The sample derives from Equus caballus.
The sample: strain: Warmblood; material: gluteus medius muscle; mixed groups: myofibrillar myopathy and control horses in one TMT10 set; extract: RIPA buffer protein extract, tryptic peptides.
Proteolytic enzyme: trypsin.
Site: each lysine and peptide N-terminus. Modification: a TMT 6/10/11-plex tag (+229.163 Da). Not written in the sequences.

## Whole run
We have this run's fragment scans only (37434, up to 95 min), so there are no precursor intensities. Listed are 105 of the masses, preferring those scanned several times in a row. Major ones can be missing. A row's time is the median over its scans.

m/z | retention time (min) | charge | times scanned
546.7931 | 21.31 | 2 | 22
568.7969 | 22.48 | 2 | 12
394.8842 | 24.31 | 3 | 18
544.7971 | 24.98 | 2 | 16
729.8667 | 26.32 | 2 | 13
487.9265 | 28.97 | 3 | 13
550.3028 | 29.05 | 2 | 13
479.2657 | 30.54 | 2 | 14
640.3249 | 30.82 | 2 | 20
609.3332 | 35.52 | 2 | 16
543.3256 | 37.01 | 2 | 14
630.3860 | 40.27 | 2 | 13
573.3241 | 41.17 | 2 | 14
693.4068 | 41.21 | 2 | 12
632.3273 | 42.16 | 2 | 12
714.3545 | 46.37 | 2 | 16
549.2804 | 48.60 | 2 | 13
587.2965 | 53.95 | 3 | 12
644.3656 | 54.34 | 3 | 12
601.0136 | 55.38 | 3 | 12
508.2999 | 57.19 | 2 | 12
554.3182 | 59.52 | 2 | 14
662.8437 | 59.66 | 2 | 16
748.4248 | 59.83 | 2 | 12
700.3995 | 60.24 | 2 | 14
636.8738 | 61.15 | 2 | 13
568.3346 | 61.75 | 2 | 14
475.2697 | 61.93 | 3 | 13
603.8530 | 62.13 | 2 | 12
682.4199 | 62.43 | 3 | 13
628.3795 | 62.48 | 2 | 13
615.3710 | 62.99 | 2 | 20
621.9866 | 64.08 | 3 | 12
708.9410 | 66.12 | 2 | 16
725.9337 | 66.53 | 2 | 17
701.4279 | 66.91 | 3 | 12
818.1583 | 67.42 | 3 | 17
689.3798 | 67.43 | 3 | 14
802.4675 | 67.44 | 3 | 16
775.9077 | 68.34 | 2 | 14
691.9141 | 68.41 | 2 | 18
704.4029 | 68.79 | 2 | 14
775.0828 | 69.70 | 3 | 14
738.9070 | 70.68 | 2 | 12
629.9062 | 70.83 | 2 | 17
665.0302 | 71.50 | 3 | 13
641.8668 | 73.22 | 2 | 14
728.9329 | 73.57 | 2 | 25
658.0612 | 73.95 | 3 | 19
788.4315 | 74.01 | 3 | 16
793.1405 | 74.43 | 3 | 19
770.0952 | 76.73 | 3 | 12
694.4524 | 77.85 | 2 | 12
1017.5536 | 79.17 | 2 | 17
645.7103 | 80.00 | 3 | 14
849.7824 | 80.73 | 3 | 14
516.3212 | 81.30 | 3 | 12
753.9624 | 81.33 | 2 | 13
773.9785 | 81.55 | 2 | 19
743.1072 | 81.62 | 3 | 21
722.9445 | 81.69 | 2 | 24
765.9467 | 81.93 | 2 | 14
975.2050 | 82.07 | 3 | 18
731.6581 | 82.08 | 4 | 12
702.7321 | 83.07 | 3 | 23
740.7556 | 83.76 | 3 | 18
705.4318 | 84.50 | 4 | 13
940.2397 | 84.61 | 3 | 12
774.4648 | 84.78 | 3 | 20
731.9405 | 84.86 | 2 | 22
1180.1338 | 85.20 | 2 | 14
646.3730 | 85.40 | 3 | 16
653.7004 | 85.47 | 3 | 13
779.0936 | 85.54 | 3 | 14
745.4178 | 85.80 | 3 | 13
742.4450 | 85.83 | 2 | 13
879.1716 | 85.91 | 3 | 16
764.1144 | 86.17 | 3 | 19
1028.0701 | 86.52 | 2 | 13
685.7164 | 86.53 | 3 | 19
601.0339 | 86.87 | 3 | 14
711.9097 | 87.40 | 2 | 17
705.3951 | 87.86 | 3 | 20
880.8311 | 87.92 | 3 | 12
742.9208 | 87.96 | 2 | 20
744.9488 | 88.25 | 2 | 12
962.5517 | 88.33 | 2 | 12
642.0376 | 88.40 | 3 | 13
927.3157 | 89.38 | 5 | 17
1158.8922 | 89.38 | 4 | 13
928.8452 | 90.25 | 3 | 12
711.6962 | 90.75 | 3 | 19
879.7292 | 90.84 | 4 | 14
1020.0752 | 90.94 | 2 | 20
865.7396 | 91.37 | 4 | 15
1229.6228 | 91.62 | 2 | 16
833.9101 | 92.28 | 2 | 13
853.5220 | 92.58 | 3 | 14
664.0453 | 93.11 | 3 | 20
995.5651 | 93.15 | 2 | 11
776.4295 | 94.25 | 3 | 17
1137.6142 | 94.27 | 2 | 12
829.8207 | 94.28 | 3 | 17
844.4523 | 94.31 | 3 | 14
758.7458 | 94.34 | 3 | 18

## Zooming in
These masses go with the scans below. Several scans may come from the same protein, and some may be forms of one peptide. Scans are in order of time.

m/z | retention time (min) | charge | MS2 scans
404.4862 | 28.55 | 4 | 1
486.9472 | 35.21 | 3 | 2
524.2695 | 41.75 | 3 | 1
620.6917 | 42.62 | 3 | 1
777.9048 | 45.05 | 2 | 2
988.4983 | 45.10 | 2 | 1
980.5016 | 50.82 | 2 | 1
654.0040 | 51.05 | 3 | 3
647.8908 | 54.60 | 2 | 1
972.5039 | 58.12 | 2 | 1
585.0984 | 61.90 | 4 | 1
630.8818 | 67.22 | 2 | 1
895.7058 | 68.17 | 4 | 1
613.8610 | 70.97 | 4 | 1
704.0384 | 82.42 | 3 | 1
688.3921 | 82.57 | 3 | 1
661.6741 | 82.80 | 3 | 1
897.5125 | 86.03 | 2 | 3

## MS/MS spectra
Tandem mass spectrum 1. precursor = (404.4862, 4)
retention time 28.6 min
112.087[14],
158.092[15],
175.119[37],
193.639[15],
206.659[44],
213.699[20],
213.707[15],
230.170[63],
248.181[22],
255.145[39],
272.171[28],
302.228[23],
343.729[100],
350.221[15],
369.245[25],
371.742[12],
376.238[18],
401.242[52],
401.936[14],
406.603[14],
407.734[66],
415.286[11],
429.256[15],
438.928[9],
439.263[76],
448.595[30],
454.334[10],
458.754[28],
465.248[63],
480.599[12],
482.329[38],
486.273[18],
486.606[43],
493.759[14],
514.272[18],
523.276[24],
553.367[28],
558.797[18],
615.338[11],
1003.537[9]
Fragment assignments: 175.119 = y1 +R, 272.171 = y2 +P, 343.729 = y4++ +GK, 401.242 = y5++ +D, 458.754 = y6++ +D, 523.276 = y7++ +E, 558.797 = y8++ +A, 615.338 = y9++ +I, 193.639 = b1++ +R, 350.221 = b4++ +IAE, 407.734 = b5++ +D, 465.248 = b6++ +D, 493.759 = b7++ +G, 448.595 = b8+++ +K, 158.092 = y1-NH3, 255.145 = y2-NH3, 514.272 = y7-H2O++, 482.329 = b2-NH3, 553.367 = b3-NH3, 415.286 = internal GK, 112.087 = imm. R-NH3, 230.170 = intact tag
Suggested sequence: RIAEDDGKPR
P(correct): 99%
Other contenders: n/a
From: Dystroglycan 1 (DAG1, A0A9L0RPA3)

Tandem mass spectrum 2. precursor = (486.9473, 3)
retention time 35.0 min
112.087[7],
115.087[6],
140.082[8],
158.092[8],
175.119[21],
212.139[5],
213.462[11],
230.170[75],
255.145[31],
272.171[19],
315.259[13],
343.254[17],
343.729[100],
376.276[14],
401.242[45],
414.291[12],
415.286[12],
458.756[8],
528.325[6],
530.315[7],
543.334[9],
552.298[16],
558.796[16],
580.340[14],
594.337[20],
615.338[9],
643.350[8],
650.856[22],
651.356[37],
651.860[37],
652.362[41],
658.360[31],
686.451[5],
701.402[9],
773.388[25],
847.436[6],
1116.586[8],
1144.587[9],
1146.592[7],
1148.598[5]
Against scan 1, this peptide measures about 156.10 Da lighter. The peaks in common include that scan's y1, y2, y4++, y5++, y6++ and y8++.
Fragment assignments: 175.119 = y1 +R, 272.171 = y2 +P, 686.451 = y4 +GK, 343.729 = y4++, 401.242 = y5++ +D, 458.756 = y6++ +D, 1116.586 = y8 +AE, 558.796 = y8++, 343.254 = b1 +I, 414.291 = b2 +A, 543.334 = b3 +E, 658.360 = b4 +D, 773.388 = b5 +D, 594.337 = b7++ +GK, 158.092 = y1-NH3, 255.145 = y2-NH3, 315.259 = a1, 415.286 = internal GK, 530.315 = internal DGK, 112.087 = imm. R-NH3, 230.170 = intact tag
Suggested sequence: IAEDDGKPR
P(correct): 99%
Other contenders: n/a
From: Dystroglycan 1 (DAG1, A0A9L0RPA3)

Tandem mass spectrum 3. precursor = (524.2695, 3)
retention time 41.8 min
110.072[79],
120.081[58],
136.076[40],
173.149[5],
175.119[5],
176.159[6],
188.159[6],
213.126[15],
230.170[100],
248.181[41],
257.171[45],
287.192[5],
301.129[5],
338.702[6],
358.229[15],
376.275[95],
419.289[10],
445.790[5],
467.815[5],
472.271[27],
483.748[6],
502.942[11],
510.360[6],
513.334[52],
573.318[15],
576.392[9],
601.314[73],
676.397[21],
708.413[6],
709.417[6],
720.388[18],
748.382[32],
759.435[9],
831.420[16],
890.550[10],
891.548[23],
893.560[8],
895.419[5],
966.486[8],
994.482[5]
Fragment assignments: 376.275 = y1 +K, 513.334 = y2 +H, 257.171 = y2++, 676.397 = y3 +Y, 338.702 = y3++, 358.229 = b1 +Q, 472.271 = b2 +N, 601.314 = b3 +E, 748.382 = b4 +F, 895.419 = b5 +M[+15.9949], 759.435 = y4-CH4SO, 831.420 = b5-CH4SO, 994.482 = b6-CH4SO, 573.318 = a3, 720.388 = a4, 502.942 = parent-CH4SO+++, 301.129 = internal YH, 110.072 = imm. H, 120.081 = imm. F, 136.076 = imm. Y, 230.170 = intact tag
Suggested sequence: QNEFM[+15.9949]YHK
P(correct): 99%
Other contenders: n/a
From: [histone H3]-lysine(4) N-trimethyltransferase (SMYD1, A0A3Q2I5T8)

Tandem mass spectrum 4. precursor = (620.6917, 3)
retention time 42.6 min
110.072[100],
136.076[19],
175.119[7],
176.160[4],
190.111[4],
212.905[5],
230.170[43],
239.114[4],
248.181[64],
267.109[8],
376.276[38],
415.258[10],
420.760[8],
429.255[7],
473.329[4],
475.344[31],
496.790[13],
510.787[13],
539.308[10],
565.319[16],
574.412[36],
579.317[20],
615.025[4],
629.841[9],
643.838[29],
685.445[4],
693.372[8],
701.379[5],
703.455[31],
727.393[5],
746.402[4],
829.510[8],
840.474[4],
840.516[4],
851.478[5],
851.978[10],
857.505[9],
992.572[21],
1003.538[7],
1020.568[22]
Fragment assignments: 376.276 = y1 +K, 475.344 = y2 +V, 574.412 = y3 +V, 703.455 = y4 +E, 840.516 = y5 +H, 420.760 = y5++, 857.505 = b6, 429.255 = b6++, 1020.568 = b7 +Y, 510.787 = b7++, 579.317 = b8++ +H, 643.838 = b9++ +E, 693.372 = b10++ +V, 685.445 = y4-H2O, 727.393 = b5-NH3, 840.474 = b6-NH3, 829.510 = a6, 992.572 = a7, 615.025 = parent-NH3+++, 239.114 = internal HE-CO, 267.109 = internal HE, 110.072 = imm. H, 136.076 = imm. Y, 230.170 = intact tag
Suggested sequence: ARTEGLYHEVVK
P(correct): 99%
Other contenders: n/a
From: [histone H3]-lysine(4) N-trimethyltransferase (SMYD1, A0A3Q2I5T8)

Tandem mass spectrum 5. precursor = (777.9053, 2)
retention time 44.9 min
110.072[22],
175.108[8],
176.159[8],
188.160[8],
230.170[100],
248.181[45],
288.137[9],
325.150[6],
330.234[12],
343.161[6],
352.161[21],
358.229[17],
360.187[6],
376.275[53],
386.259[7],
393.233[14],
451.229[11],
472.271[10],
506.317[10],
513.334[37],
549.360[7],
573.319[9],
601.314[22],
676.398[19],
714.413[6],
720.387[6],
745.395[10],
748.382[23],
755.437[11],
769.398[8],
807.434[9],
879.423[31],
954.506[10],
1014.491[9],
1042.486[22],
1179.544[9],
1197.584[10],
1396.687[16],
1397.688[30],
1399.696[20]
Relative to scan 3, this peptide measures about 15.99 Da lighter. Recurring here: that scan's b1, b2, b3, b4, y1, y2 and y3. Moved by the same mass: scan 3's b5 to 879.423.
Fragment assignments: 376.275 = y1 +K, 513.334 = y2 +H, 676.398 = y3 +Y, 807.434 = y4 +M, 954.506 = y5 +F, 1197.584 = y7 +NE, 358.229 = b1 +Q, 472.271 = b2 +N, 601.314 = b3 +E, 748.382 = b4 +F, 879.423 = b5 +M, 1042.486 = b6 +Y, 1179.544 = b7 +H, 330.234 = a1, 573.319 = a3, 720.387 = a4, 1014.491 = a6, 769.398 = parent-NH3++, 110.072 = imm. H, 230.170 = intact tag
Suggested sequence: QNEFMYHK
P(correct): 99%
Other contenders: n/a
From: [histone H3]-lysine(4) N-trimethyltransferase (SMYD1, A0A3Q2I5T8)

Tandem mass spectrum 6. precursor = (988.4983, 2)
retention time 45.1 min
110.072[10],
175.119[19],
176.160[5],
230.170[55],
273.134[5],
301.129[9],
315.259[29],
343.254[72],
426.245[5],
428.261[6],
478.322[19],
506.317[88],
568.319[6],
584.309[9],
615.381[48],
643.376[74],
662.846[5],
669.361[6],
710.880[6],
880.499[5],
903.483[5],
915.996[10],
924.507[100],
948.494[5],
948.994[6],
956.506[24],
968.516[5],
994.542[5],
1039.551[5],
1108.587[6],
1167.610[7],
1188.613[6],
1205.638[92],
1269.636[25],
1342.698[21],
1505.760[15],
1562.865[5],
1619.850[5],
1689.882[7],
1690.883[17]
Fragment assignments: 175.119 = y1 +R, 343.254 = b1 +L, 506.317 = b2 +Y, 643.376 = b3 +H, 968.516 = b6 +PNN, 1039.551 = b7 +A, 1167.610 = b8 +Q, 584.309 = b8++, 669.361 = b10++ +LG, 428.261 = y4-CH4SO, 1269.636 = y12-CH4SO, 315.259 = a1, 478.322 = a2, 615.381 = a3, 956.506 = parent-CH4SO++, 273.134 = internal YH-CO, 301.129 = internal YH, 110.072 = imm. H, 230.170 = intact tag
Suggested sequence: LYHPNNAQLGM[+15.9949]AVM[+15.9949]R
P(correct): 99%
Other contenders: n/a
From: [histone H3]-lysine(4) N-trimethyltransferase (SMYD1, A0A3Q2I5T8)

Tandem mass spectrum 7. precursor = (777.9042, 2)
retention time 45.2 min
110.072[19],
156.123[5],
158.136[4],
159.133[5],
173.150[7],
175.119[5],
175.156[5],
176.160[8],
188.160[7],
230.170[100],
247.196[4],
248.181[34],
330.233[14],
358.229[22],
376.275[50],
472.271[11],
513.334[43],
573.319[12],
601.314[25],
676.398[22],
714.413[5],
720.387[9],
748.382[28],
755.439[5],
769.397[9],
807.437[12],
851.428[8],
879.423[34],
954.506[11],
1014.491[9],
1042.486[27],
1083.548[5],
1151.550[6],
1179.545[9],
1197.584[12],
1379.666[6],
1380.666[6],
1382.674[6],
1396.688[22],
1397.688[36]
The same precursor as scan 5 and at about the same time. Recurring here: scan 5's b6, b7, y1, y2, y3, y4, y5 and y7.
Fragment assignments: 376.275 = y1 +K, 513.334 = y2 +H, 676.398 = y3 +Y, 807.437 = y4 +M, 954.506 = y5 +F, 1083.548 = y6 +E, 1197.584 = y7 +N, 358.229 = b1 +Q, 472.271 = b2 +N, 601.314 = b3 +E, 748.382 = b4 +F, 879.423 = b5 +M, 1042.486 = b6 +Y, 1179.545 = b7 +H, 330.233 = a1, 573.319 = a3, 720.387 = a4, 851.428 = a5, 1014.491 = a6, 1151.550 = a7, 769.397 = parent-NH3++, 110.072 = imm. H, 230.170 = intact tag
Suggested sequence: QNEFMYHK
P(correct): 99%
Other contenders: n/a
From: [histone H3]-lysine(4) N-trimethyltransferase (SMYD1, A0A3Q2I5T8)

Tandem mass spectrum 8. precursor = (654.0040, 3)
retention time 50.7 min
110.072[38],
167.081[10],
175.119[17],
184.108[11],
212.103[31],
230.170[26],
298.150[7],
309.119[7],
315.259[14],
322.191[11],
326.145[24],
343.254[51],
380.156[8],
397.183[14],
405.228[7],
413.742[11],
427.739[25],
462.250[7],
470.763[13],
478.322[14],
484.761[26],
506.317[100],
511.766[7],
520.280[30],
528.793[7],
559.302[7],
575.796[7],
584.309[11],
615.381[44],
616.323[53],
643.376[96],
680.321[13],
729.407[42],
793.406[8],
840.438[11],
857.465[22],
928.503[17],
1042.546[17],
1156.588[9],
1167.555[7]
Against scan 6, the neutral mass is about 15.99 Da lighter. Shared peaks include that scan's b1, b2, b3, b8++ and y1.
Fragment assignments: 175.119 = y1 +R, 405.228 = y3 +VM, 680.321 = y6 +GM[+15.9949]A, 793.406 = y7 +L, 343.254 = b1 +L, 506.317 = b2 +Y, 643.376 = b3 +H, 322.191 = b3++, 427.739 = b5++ +PN, 484.761 = b6++ +N, 520.280 = b7++ +A, 584.309 = b8++ +Q, 559.302 = y5-CH4SO, 616.323 = y6-CH4SO, 729.407 = y7-CH4SO, 857.465 = y8-CH4SO, 928.503 = y9-CH4SO, 1042.546 = y10-CH4SO, 1156.588 = y11-CH4SO, 511.766 = b7-NH3++, 575.796 = b8-NH3++, 315.259 = a1, 478.322 = a2, 615.381 = a3, 184.108 = internal PN-CO, 212.103 = internal PN, 326.145 = internal PNN, 397.183 = internal PNNA, 110.072 = imm. H, 230.170 = intact tag
Suggested sequence: LYHPNNAQLGM[+15.9949]AVMR
P(correct): 80%
Other contenders: LYHPNNAQLGMAVM[+15.9949]R (prob. 15%)
From: [histone H3]-lysine(4) N-trimethyltransferase (SMYD1, A0A3Q2I5T8)

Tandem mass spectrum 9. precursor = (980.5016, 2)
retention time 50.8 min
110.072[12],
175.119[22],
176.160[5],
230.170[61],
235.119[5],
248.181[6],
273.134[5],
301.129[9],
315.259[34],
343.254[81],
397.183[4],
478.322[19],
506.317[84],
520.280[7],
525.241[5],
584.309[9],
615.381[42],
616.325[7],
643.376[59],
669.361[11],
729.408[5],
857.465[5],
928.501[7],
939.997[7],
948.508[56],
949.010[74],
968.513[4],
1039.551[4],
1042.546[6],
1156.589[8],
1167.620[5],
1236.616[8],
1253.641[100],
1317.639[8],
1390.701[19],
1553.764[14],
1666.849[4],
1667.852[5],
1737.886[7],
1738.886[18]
Compared with scan 6, the neutral mass is about 15.99 Da lighter. The peaks in common include scan 6's b2, b3, b6, b7, b8, b8++, b10++ and y1.
Fragment assignments: 175.119 = y1 +R, 1317.639 = y12, 343.254 = b1 +L, 506.317 = b2 +Y, 643.376 = b3 +H, 968.513 = b6 +PNN, 1039.551 = b7 +A, 520.280 = b7++, 1167.620 = b8 +Q, 584.309 = b8++, 669.361 = b10++ +LG, 616.325 = y6-CH4SO, 729.408 = y7-CH4SO, 857.465 = y8-CH4SO, 928.501 = y9-CH4SO, 1042.546 = y10-CH4SO, 1156.589 = y11-CH4SO, 1253.641 = y12-CH4SO, 1390.701 = y13-CH4SO, 1553.764 = y14-CH4SO, 315.259 = a1, 478.322 = a2, 615.381 = a3, 948.508 = parent-CH4SO++, 235.119 = internal HP, 273.134 = internal YH-CO, 301.129 = internal YH, 397.183 = internal PNNA, 525.241 = internal PNNAQ, 110.072 = imm. H, 230.170 = intact tag, 949.010 = parent-CH4SO++ isotope
Suggested sequence: LYHPNNAQLGMAVM[+15.9949]R
P(correct): 60%
Other contenders: LYHPNNAQLGM[+15.9949]AVMR (prob. 40%)
From: [histone H3]-lysine(4) N-trimethyltransferase (SMYD1, A0A3Q2I5T8)

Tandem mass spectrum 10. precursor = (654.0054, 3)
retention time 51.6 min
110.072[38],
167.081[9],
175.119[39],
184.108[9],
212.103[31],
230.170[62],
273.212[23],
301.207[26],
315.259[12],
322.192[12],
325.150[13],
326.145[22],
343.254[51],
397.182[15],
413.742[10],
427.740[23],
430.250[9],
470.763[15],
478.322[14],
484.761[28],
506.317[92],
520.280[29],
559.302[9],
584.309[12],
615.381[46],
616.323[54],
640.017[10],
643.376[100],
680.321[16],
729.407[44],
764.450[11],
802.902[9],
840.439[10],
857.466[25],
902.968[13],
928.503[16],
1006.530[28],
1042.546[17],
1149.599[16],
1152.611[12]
Compared with scan 6, the neutral mass is about 15.99 Da lighter. Shared peaks include that scan's b1, b2, b3, b8++ and y1.
Fragment assignments: 175.119 = y1 +R, 680.321 = y6, 343.254 = b1 +L, 506.317 = b2 +Y, 643.376 = b3 +H, 322.192 = b3++, 427.740 = b5++ +PN, 484.761 = b6++ +N, 520.280 = b7++ +A, 584.309 = b8++ +Q, 559.302 = y5-CH4SO, 616.323 = y6-CH4SO, 729.407 = y7-CH4SO, 857.466 = y8-CH4SO, 928.503 = y9-CH4SO, 1042.546 = y10-CH4SO, 1149.599 = b8-H2O, 315.259 = a1, 478.322 = a2, 615.381 = a3, 184.108 = internal PN-CO, 212.103 = internal PN, 326.145 = internal PNN, 397.182 = internal PNNA, 110.072 = imm. H, 230.170 = intact tag
Suggested sequence: LYHPNNAQLGM[+15.9949]AVMR
P(correct): 60%
Other contenders: LYHPNNAQLGMAVM[+15.9949]R (prob. 40%)
From: [histone H3]-lysine(4) N-trimethyltransferase (SMYD1, A0A3Q2I5T8)

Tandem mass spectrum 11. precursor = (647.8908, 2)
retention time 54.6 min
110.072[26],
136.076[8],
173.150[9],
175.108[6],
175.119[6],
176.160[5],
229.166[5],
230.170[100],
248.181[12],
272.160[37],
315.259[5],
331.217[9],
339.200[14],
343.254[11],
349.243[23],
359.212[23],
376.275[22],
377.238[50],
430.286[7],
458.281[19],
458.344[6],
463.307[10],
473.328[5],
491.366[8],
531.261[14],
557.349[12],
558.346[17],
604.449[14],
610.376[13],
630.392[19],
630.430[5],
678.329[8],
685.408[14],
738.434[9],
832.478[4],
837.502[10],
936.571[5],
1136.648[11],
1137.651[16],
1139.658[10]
Fragment assignments: 376.275 = y1 +K, 463.307 = y2 +S, 610.376 = y3 +F, 738.434 = y4 +Q, 837.502 = y5 +V, 936.571 = y6 +V, 359.212 = b1 +E, 458.281 = b2 +V, 557.349 = b3 +V, 685.408 = b4 +Q, 832.478 = b5 +F, 331.217 = a1, 430.286 = a2, 230.170 = intact tag
Suggested sequence: EVVQFSK
P(correct): 99%
Other contenders: n/a
From: [histone H3]-lysine(4) N-trimethyltransferase (SMYD1, A0A3Q2I5T8)

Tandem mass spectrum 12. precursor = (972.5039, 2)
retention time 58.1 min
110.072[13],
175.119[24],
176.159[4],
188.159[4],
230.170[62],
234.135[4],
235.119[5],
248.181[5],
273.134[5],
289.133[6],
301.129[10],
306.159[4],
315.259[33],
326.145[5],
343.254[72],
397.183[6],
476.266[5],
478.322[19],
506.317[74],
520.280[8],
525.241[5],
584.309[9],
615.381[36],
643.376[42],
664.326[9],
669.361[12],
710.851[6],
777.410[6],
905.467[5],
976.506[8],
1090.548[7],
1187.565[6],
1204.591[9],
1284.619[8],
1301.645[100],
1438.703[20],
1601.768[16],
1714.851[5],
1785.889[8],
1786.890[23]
Relative to scan 6, the neutral mass is about 31.99 Da lighter. Shared peaks include scan 6's b1, b2, b3, b8++, b10++ and y1.
Fragment assignments: 175.119 = y1 +R, 306.159 = y2 +M, 476.266 = y4 +AV, 664.326 = y6 +GM, 777.410 = y7 +L, 905.467 = y8 +Q, 976.506 = y9 +A, 1090.548 = y10 +N, 1204.591 = y11 +N, 1301.645 = y12 +P, 1438.703 = y13 +H, 1601.768 = y14 +Y, 343.254 = b1 +L, 506.317 = b2 +Y, 643.376 = b3 +H, 520.280 = b7++, 584.309 = b8++ +Q, 669.361 = b10++ +LG, 289.133 = y2-NH3, 1187.565 = y11-NH3, 1284.619 = y12-NH3, 315.259 = a1, 478.322 = a2, 615.381 = a3, 235.119 = internal HP, 273.134 = internal YH-CO, 301.129 = internal YH, 326.145 = internal PNN, 397.183 = internal PNNA, 525.241 = internal PNNAQ, 110.072 = imm. H, 230.170 = intact tag
Suggested sequence: LYHPNNAQLGMAVMR
P(correct): 99%
Other contenders: n/a
From: [histone H3]-lysine(4) N-trimethyltransferase (SMYD1, A0A3Q2I5T8)

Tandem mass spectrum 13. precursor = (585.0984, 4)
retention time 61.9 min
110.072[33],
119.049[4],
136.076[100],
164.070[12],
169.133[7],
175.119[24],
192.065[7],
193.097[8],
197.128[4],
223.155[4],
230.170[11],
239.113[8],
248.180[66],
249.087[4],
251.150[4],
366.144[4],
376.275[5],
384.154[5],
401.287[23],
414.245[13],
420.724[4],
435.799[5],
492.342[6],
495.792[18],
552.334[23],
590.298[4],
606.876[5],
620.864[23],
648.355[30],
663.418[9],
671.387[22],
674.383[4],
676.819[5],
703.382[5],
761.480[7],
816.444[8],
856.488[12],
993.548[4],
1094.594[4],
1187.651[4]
Fragment assignments: 376.275 = y1 +K, 435.799 = y3++ +HK, 492.342 = y4++ +I, 606.876 = y6++ +ND, 663.418 = y7++ +L, 761.480 = y9++ +PV, 648.355 = b4, 816.444 = b6 +PA, 110.072 = imm. H, 230.170 = intact tag
Suggested sequence: FVGDPAPVLNDIHKK
P(correct): 99%
Other contenders: n/a
From: Dystroglycan 1 (DAG1, A0A9L0RPA3)

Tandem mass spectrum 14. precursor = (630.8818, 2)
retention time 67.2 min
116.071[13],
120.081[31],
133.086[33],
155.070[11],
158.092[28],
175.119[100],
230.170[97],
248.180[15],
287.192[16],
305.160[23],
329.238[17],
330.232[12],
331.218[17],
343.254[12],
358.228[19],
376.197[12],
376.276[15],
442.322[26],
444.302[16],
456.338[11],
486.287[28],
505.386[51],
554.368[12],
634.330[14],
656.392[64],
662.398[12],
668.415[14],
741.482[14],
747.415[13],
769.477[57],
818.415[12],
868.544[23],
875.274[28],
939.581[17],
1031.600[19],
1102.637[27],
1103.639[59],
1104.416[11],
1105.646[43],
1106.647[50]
Fragment assignments: 175.119 = y1 +R, 662.398 = y6, 287.192 = b1 +G, 358.228 = b2 +A, 486.287 = b3 +Q, 656.392 = b5 +LG, 769.477 = b6 +L, 868.544 = b7 +V, 939.581 = b8 +A, 158.092 = y1-NH3, 305.160 = y2-NH3, 376.197 = y3-NH3, 330.232 = a2, 741.482 = a6, 120.081 = imm. F, 230.170 = intact tag
Suggested sequence: GAQLGLVAFR
P(correct): 99%
Other contenders: n/a
From: Mitochondrial chaperone BCS1 (BCS1L, A0A9L0S3Y5)

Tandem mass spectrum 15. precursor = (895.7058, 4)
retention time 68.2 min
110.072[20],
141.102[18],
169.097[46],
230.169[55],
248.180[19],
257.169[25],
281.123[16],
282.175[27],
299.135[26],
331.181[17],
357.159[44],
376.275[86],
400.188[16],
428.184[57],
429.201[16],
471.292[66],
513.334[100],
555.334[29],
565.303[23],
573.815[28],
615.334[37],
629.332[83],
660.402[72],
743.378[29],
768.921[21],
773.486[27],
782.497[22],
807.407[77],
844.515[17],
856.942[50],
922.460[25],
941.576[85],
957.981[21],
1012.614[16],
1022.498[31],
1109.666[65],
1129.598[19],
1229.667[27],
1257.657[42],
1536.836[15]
Fragment assignments: 376.275 = y1 +K, 513.334 = y2 +H, 257.169 = y2++, 660.402 = y3 +F, 773.486 = y4 +L, 941.576 = y6 +PA, 471.292 = y6++, 1012.614 = y7 +A, 1109.666 = y8 +P, 555.334 = y8++, 1536.836 = y12, 768.921 = y12++, 1129.598 = b8, 565.303 = b8++, 1257.657 = b9 +Q, 629.332 = b9++, 743.378 = b11++ +PM, 807.407 = b12++ +Q, 856.942 = b13++ +V, 922.460 = b14++ +M, 957.981 = b15++ +A, 1022.498 = b16++ +E, 1229.667 = a9, 141.102 = internal PA-CO, 169.097 = internal PA, 281.123 = internal PSN-H2O, 299.135 = internal PSN, 357.159 = internal QPM, 428.184 = internal EPSN, 110.072 = imm. H, 230.169 = intact tag
Suggested sequence: MREAALNNQPMQVMAEPSNEPAPALFHK
P(correct): 99%
Other contenders: n/a
From: [histone H3]-lysine(4) N-trimethyltransferase (SMYD1, A0A3Q2I5T8)

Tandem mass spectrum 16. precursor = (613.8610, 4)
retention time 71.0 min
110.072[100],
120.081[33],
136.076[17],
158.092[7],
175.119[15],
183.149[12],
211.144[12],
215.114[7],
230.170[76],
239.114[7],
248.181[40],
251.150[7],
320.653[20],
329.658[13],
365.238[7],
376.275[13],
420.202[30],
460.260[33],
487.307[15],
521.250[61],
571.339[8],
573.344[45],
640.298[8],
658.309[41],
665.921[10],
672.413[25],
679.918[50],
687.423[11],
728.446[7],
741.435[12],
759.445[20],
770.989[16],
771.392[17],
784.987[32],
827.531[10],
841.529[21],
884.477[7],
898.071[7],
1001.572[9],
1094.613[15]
Fragment assignments: 175.119 = y1 +R, 420.202 = y4 +GMG, 521.250 = y5 +T, 658.309 = y6 +H, 329.658 = y6++, 771.392 = y7 +L, 884.477 = y8 +L, 1094.613 = y10 +PL, 460.260 = b2 +TE, 573.344 = b3 +I, 672.413 = b4 +V, 759.445 = b5 +S, 1001.572 = b7 +LE, 679.918 = b8++ +K, 728.446 = b9++ +P, 784.987 = b10++ +L, 841.529 = b11++ +L, 898.071 = b12++ +L, 158.092 = y1-NH3, 215.114 = y2-NH3, 640.298 = y6-H2O, 320.653 = y6-H2O++, 741.435 = b5-H2O, 183.149 = internal PL-CO, 211.144 = internal PL, 239.114 = internal HT, 251.150 = internal LH, 487.307 = internal EK, 687.423 = internal SLEK, 110.072 = imm. H, 230.170 = intact tag
Suggested sequence: TEIVSLEKPLLLHTGMGR
P(correct): 99%
Other contenders: n/a
From: NIF3-like protein 1 (NIF3L1, A0A9L0SA75)

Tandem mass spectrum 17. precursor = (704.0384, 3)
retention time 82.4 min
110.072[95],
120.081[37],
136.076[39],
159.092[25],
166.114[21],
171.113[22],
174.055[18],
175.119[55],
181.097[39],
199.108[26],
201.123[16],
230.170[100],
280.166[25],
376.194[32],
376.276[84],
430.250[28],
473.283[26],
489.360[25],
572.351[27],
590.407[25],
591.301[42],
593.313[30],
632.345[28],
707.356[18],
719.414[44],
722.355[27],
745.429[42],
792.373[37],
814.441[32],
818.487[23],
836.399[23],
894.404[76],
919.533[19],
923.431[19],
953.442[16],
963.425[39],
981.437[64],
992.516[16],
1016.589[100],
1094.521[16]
Fragment assignments: 175.119 = y1 +R, 473.283 = y5, 572.351 = y6 +V, 719.414 = y7 +F, 818.487 = y8 +V, 919.533 = y9 +T, 1016.589 = y10 +P, 430.250 = b2 +AE, 593.313 = b3 +Y, 722.355 = b4 +E, 894.404 = b6 +GD, 981.437 = b7 +S, 1094.521 = b8 +I, 963.425 = b7-H2O, 953.442 = a7, 171.113 = internal VA, 181.097 = internal PT-H2O, 199.108 = internal PT, 201.123 = internal SI, 120.081 = imm. F, 136.076 = imm. Y, 230.170 = intact tag
Suggested sequence: AEYEGDSIPTVFVAVAGR
P(correct): 99%
Other contenders: n/a
From: Bifunctional phosphoribosylaminoimidazole carboxylase/phosphoribosylaminoimidazole succinocarboxamide synthetase (PAICS, A0A9L0S927)
Likely also present: NAYEESLDQLETLK (3+), giving 376.276 = y1, 489.360 = y2, 590.407 = y3, 707.356 = b4, 836.399 = b5, 923.431 = b6

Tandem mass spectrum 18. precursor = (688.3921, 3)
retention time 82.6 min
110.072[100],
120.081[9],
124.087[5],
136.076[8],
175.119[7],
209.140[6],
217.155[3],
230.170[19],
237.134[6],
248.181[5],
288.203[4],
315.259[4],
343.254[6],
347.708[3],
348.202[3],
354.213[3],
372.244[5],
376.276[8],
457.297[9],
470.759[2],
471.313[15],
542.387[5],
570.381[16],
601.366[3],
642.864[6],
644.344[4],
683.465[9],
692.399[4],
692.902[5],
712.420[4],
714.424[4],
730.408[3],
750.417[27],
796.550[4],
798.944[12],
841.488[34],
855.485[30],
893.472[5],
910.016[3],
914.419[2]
Fragment assignments: 217.155 = y2 +VV, 354.213 = y3 +H, 343.254 = b1 +I, 457.297 = b2 +N, 570.381 = b3 +I, 683.465 = b4 +I, 796.550 = b5 +L, 692.902 = b10++, 750.417 = b11++ +D, 798.944 = b12++ +P, 855.485 = b13++ +L, 315.259 = a1, 542.387 = a3, 209.140 = internal HV-CO, 237.134 = internal HV, 348.202 = internal PLH, 110.072 = imm. H, 230.170 = intact tag
Suggested sequence: INIILSETDRDPLHVV
P(correct): 99%
Other contenders: n/a
From: NIF3-like protein 1 (NIF3L1, A0A9L0SA75)

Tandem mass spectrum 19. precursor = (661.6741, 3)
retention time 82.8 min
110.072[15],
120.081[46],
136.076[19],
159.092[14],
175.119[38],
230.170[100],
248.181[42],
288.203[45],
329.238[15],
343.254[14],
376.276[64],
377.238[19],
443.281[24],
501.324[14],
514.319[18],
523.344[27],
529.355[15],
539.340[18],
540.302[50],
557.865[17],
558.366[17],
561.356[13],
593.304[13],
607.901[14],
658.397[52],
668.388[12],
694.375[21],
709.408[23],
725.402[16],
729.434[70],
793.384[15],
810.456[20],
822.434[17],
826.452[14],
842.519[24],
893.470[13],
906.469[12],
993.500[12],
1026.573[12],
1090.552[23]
Fragment assignments: 175.119 = y1 +R, 593.304 = y5, 793.384 = y7 +AE, 906.469 = y8 +L, 993.500 = y9 +S, 1090.552 = y10 +P, 377.238 = b1 +F, 540.302 = b2 +Y, 694.375 = b4 +PG, 822.434 = b5 +Q, 893.470 = b6 +A, 120.081 = imm. F, 136.076 = imm. Y, 230.170 = intact tag
Suggested sequence: FYPGQAPSLAEAFAER
P(correct): 99%
Other contenders: n/a
From: Mitochondrial chaperone BCS1 (BCS1L, A0A9L0S3Y5)

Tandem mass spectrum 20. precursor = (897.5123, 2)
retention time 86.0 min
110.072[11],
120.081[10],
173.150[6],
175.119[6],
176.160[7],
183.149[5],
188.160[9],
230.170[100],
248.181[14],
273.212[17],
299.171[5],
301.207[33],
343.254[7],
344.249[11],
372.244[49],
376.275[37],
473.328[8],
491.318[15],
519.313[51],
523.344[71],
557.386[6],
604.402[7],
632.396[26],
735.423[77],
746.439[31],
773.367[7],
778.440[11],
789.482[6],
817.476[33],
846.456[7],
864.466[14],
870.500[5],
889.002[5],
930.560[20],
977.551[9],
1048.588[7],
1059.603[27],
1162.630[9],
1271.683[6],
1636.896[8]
Fragment assignments: 376.275 = y1 +K, 523.344 = y2 +F, 735.423 = y4 +PD, 864.466 = y5 +E, 977.551 = y6 +L, 1048.588 = y7 +A, 1162.630 = y8 +N, 301.207 = b1 +A, 372.244 = b2 +A, 519.313 = b3 +F, 632.396 = b4 +L, 746.439 = b5 +N, 817.476 = b6 +A, 930.560 = b7 +L, 1059.603 = b8 +E, 1271.683 = b10 +PD, 846.456 = y5-H2O, 273.212 = a1, 344.249 = a2, 491.318 = a3, 604.402 = a4, 789.482 = a6, 889.002 = parent-NH3++, 299.171 = internal LNA, 120.081 = imm. F, 230.170 = intact tag
Suggested sequence: AAFLNALEPDFK
P(correct): 99%
Other contenders: n/a
From: Dystroglycan 1 (DAG1, A0A9L0RPA3)

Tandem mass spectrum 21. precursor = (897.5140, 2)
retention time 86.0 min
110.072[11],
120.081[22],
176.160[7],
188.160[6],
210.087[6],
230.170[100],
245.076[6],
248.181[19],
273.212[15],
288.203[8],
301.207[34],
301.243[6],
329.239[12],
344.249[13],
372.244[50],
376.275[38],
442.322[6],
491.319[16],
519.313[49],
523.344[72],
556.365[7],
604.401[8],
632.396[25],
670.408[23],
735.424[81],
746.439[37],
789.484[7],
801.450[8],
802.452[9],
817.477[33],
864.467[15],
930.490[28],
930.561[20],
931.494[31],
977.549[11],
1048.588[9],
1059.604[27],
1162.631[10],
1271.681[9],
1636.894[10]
Same precursor as scan 20 and at about the same time. Recurring here: scan 20's b10, y1, y2, y4, y5, y6, y7 and y8.
Fragment assignments: 376.275 = y1 +K, 523.344 = y2 +F, 735.424 = y4 +PD, 864.467 = y5 +E, 977.549 = y6 +L, 1048.588 = y7 +A, 1162.631 = y8 +N, 301.207 = b1 +A, 372.244 = b2 +A, 519.313 = b3 +F, 632.396 = b4 +L, 746.439 = b5 +N, 817.477 = b6 +A, 930.561 = b7 +L, 1059.604 = b8 +E, 1271.681 = b10 +PD, 273.212 = a1, 344.249 = a2, 491.319 = a3, 604.401 = a4, 789.484 = a6, 120.081 = imm. F, 230.170 = intact tag
Suggested sequence: AAFLNALEPDFK
P(correct): 99%
Other contenders: n/a
From: Dystroglycan 1 (DAG1, A0A9L0RPA3)

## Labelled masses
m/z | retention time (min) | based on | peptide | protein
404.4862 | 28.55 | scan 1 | RIAEDDGKPR | DAG1
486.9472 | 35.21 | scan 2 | IAEDDGKPR | DAG1
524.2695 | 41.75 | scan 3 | QNEFM[+15.9949]YHK | SMYD1
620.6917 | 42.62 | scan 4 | ARTEGLYHEVVK | SMYD1
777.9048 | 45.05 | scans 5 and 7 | QNEFMYHK | SMYD1
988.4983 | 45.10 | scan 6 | LYHPNNAQLGM[+15.9949]AVM[+15.9949]R | SMYD1
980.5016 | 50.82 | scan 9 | LYHPNNAQLGMAVM[+15.9949]R (site uncertain) | SMYD1
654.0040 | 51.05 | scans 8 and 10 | LYHPNNAQLGM[+15.9949]AVMR (site uncertain) | SMYD1
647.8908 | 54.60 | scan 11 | EVVQFSK | SMYD1
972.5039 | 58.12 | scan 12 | LYHPNNAQLGMAVMR | SMYD1
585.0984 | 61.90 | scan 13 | FVGDPAPVLNDIHKK | DAG1
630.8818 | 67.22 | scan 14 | GAQLGLVAFR | BCS1L
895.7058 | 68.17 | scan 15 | MREAALNNQPMQVMAEPSNEPAPALFHK | SMYD1
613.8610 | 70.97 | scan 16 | TEIVSLEKPLLLHTGMGR | NIF3L1
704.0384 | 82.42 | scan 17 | AEYEGDSIPTVFVAVAGR | PAICS
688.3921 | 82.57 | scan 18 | INIILSETDRDPLHVV | NIF3L1
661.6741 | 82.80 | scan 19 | FYPGQAPSLAEAFAER | BCS1L
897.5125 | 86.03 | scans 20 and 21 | AAFLNALEPDFK | DAG1

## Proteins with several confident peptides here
- Scans 1, 2, 13, 20 and 21: 4 peptides of Dystroglycan 1 (DAG1, A0A9L0RPA3). These scans cover residues 627-641 and 695-716 of its 910 residues.
- Scans 3, 4, 5, 6, 7, 8, 9, 10, 11, 12 and 15: 5 peptides of [histone H3]-lysine(4) N-trimethyltransferase (SMYD1, A0A3Q2I5T8). These scans cover residues 365-371, 380-391, 445-459 and 514-549 of its 551 residues.
- Scans 14 and 19: 2 peptides of Mitochondrial chaperone BCS1 (BCS1L, A0A9L0S3Y5). These scans cover residues 35-44 and 368-383 of its 419 residues.
- Scans 16 and 18: 2 peptides of NIF3-like protein 1 (NIF3L1, A0A9L0SA75). These scans cover residues 252-269 and 379-394 of its 394 residues.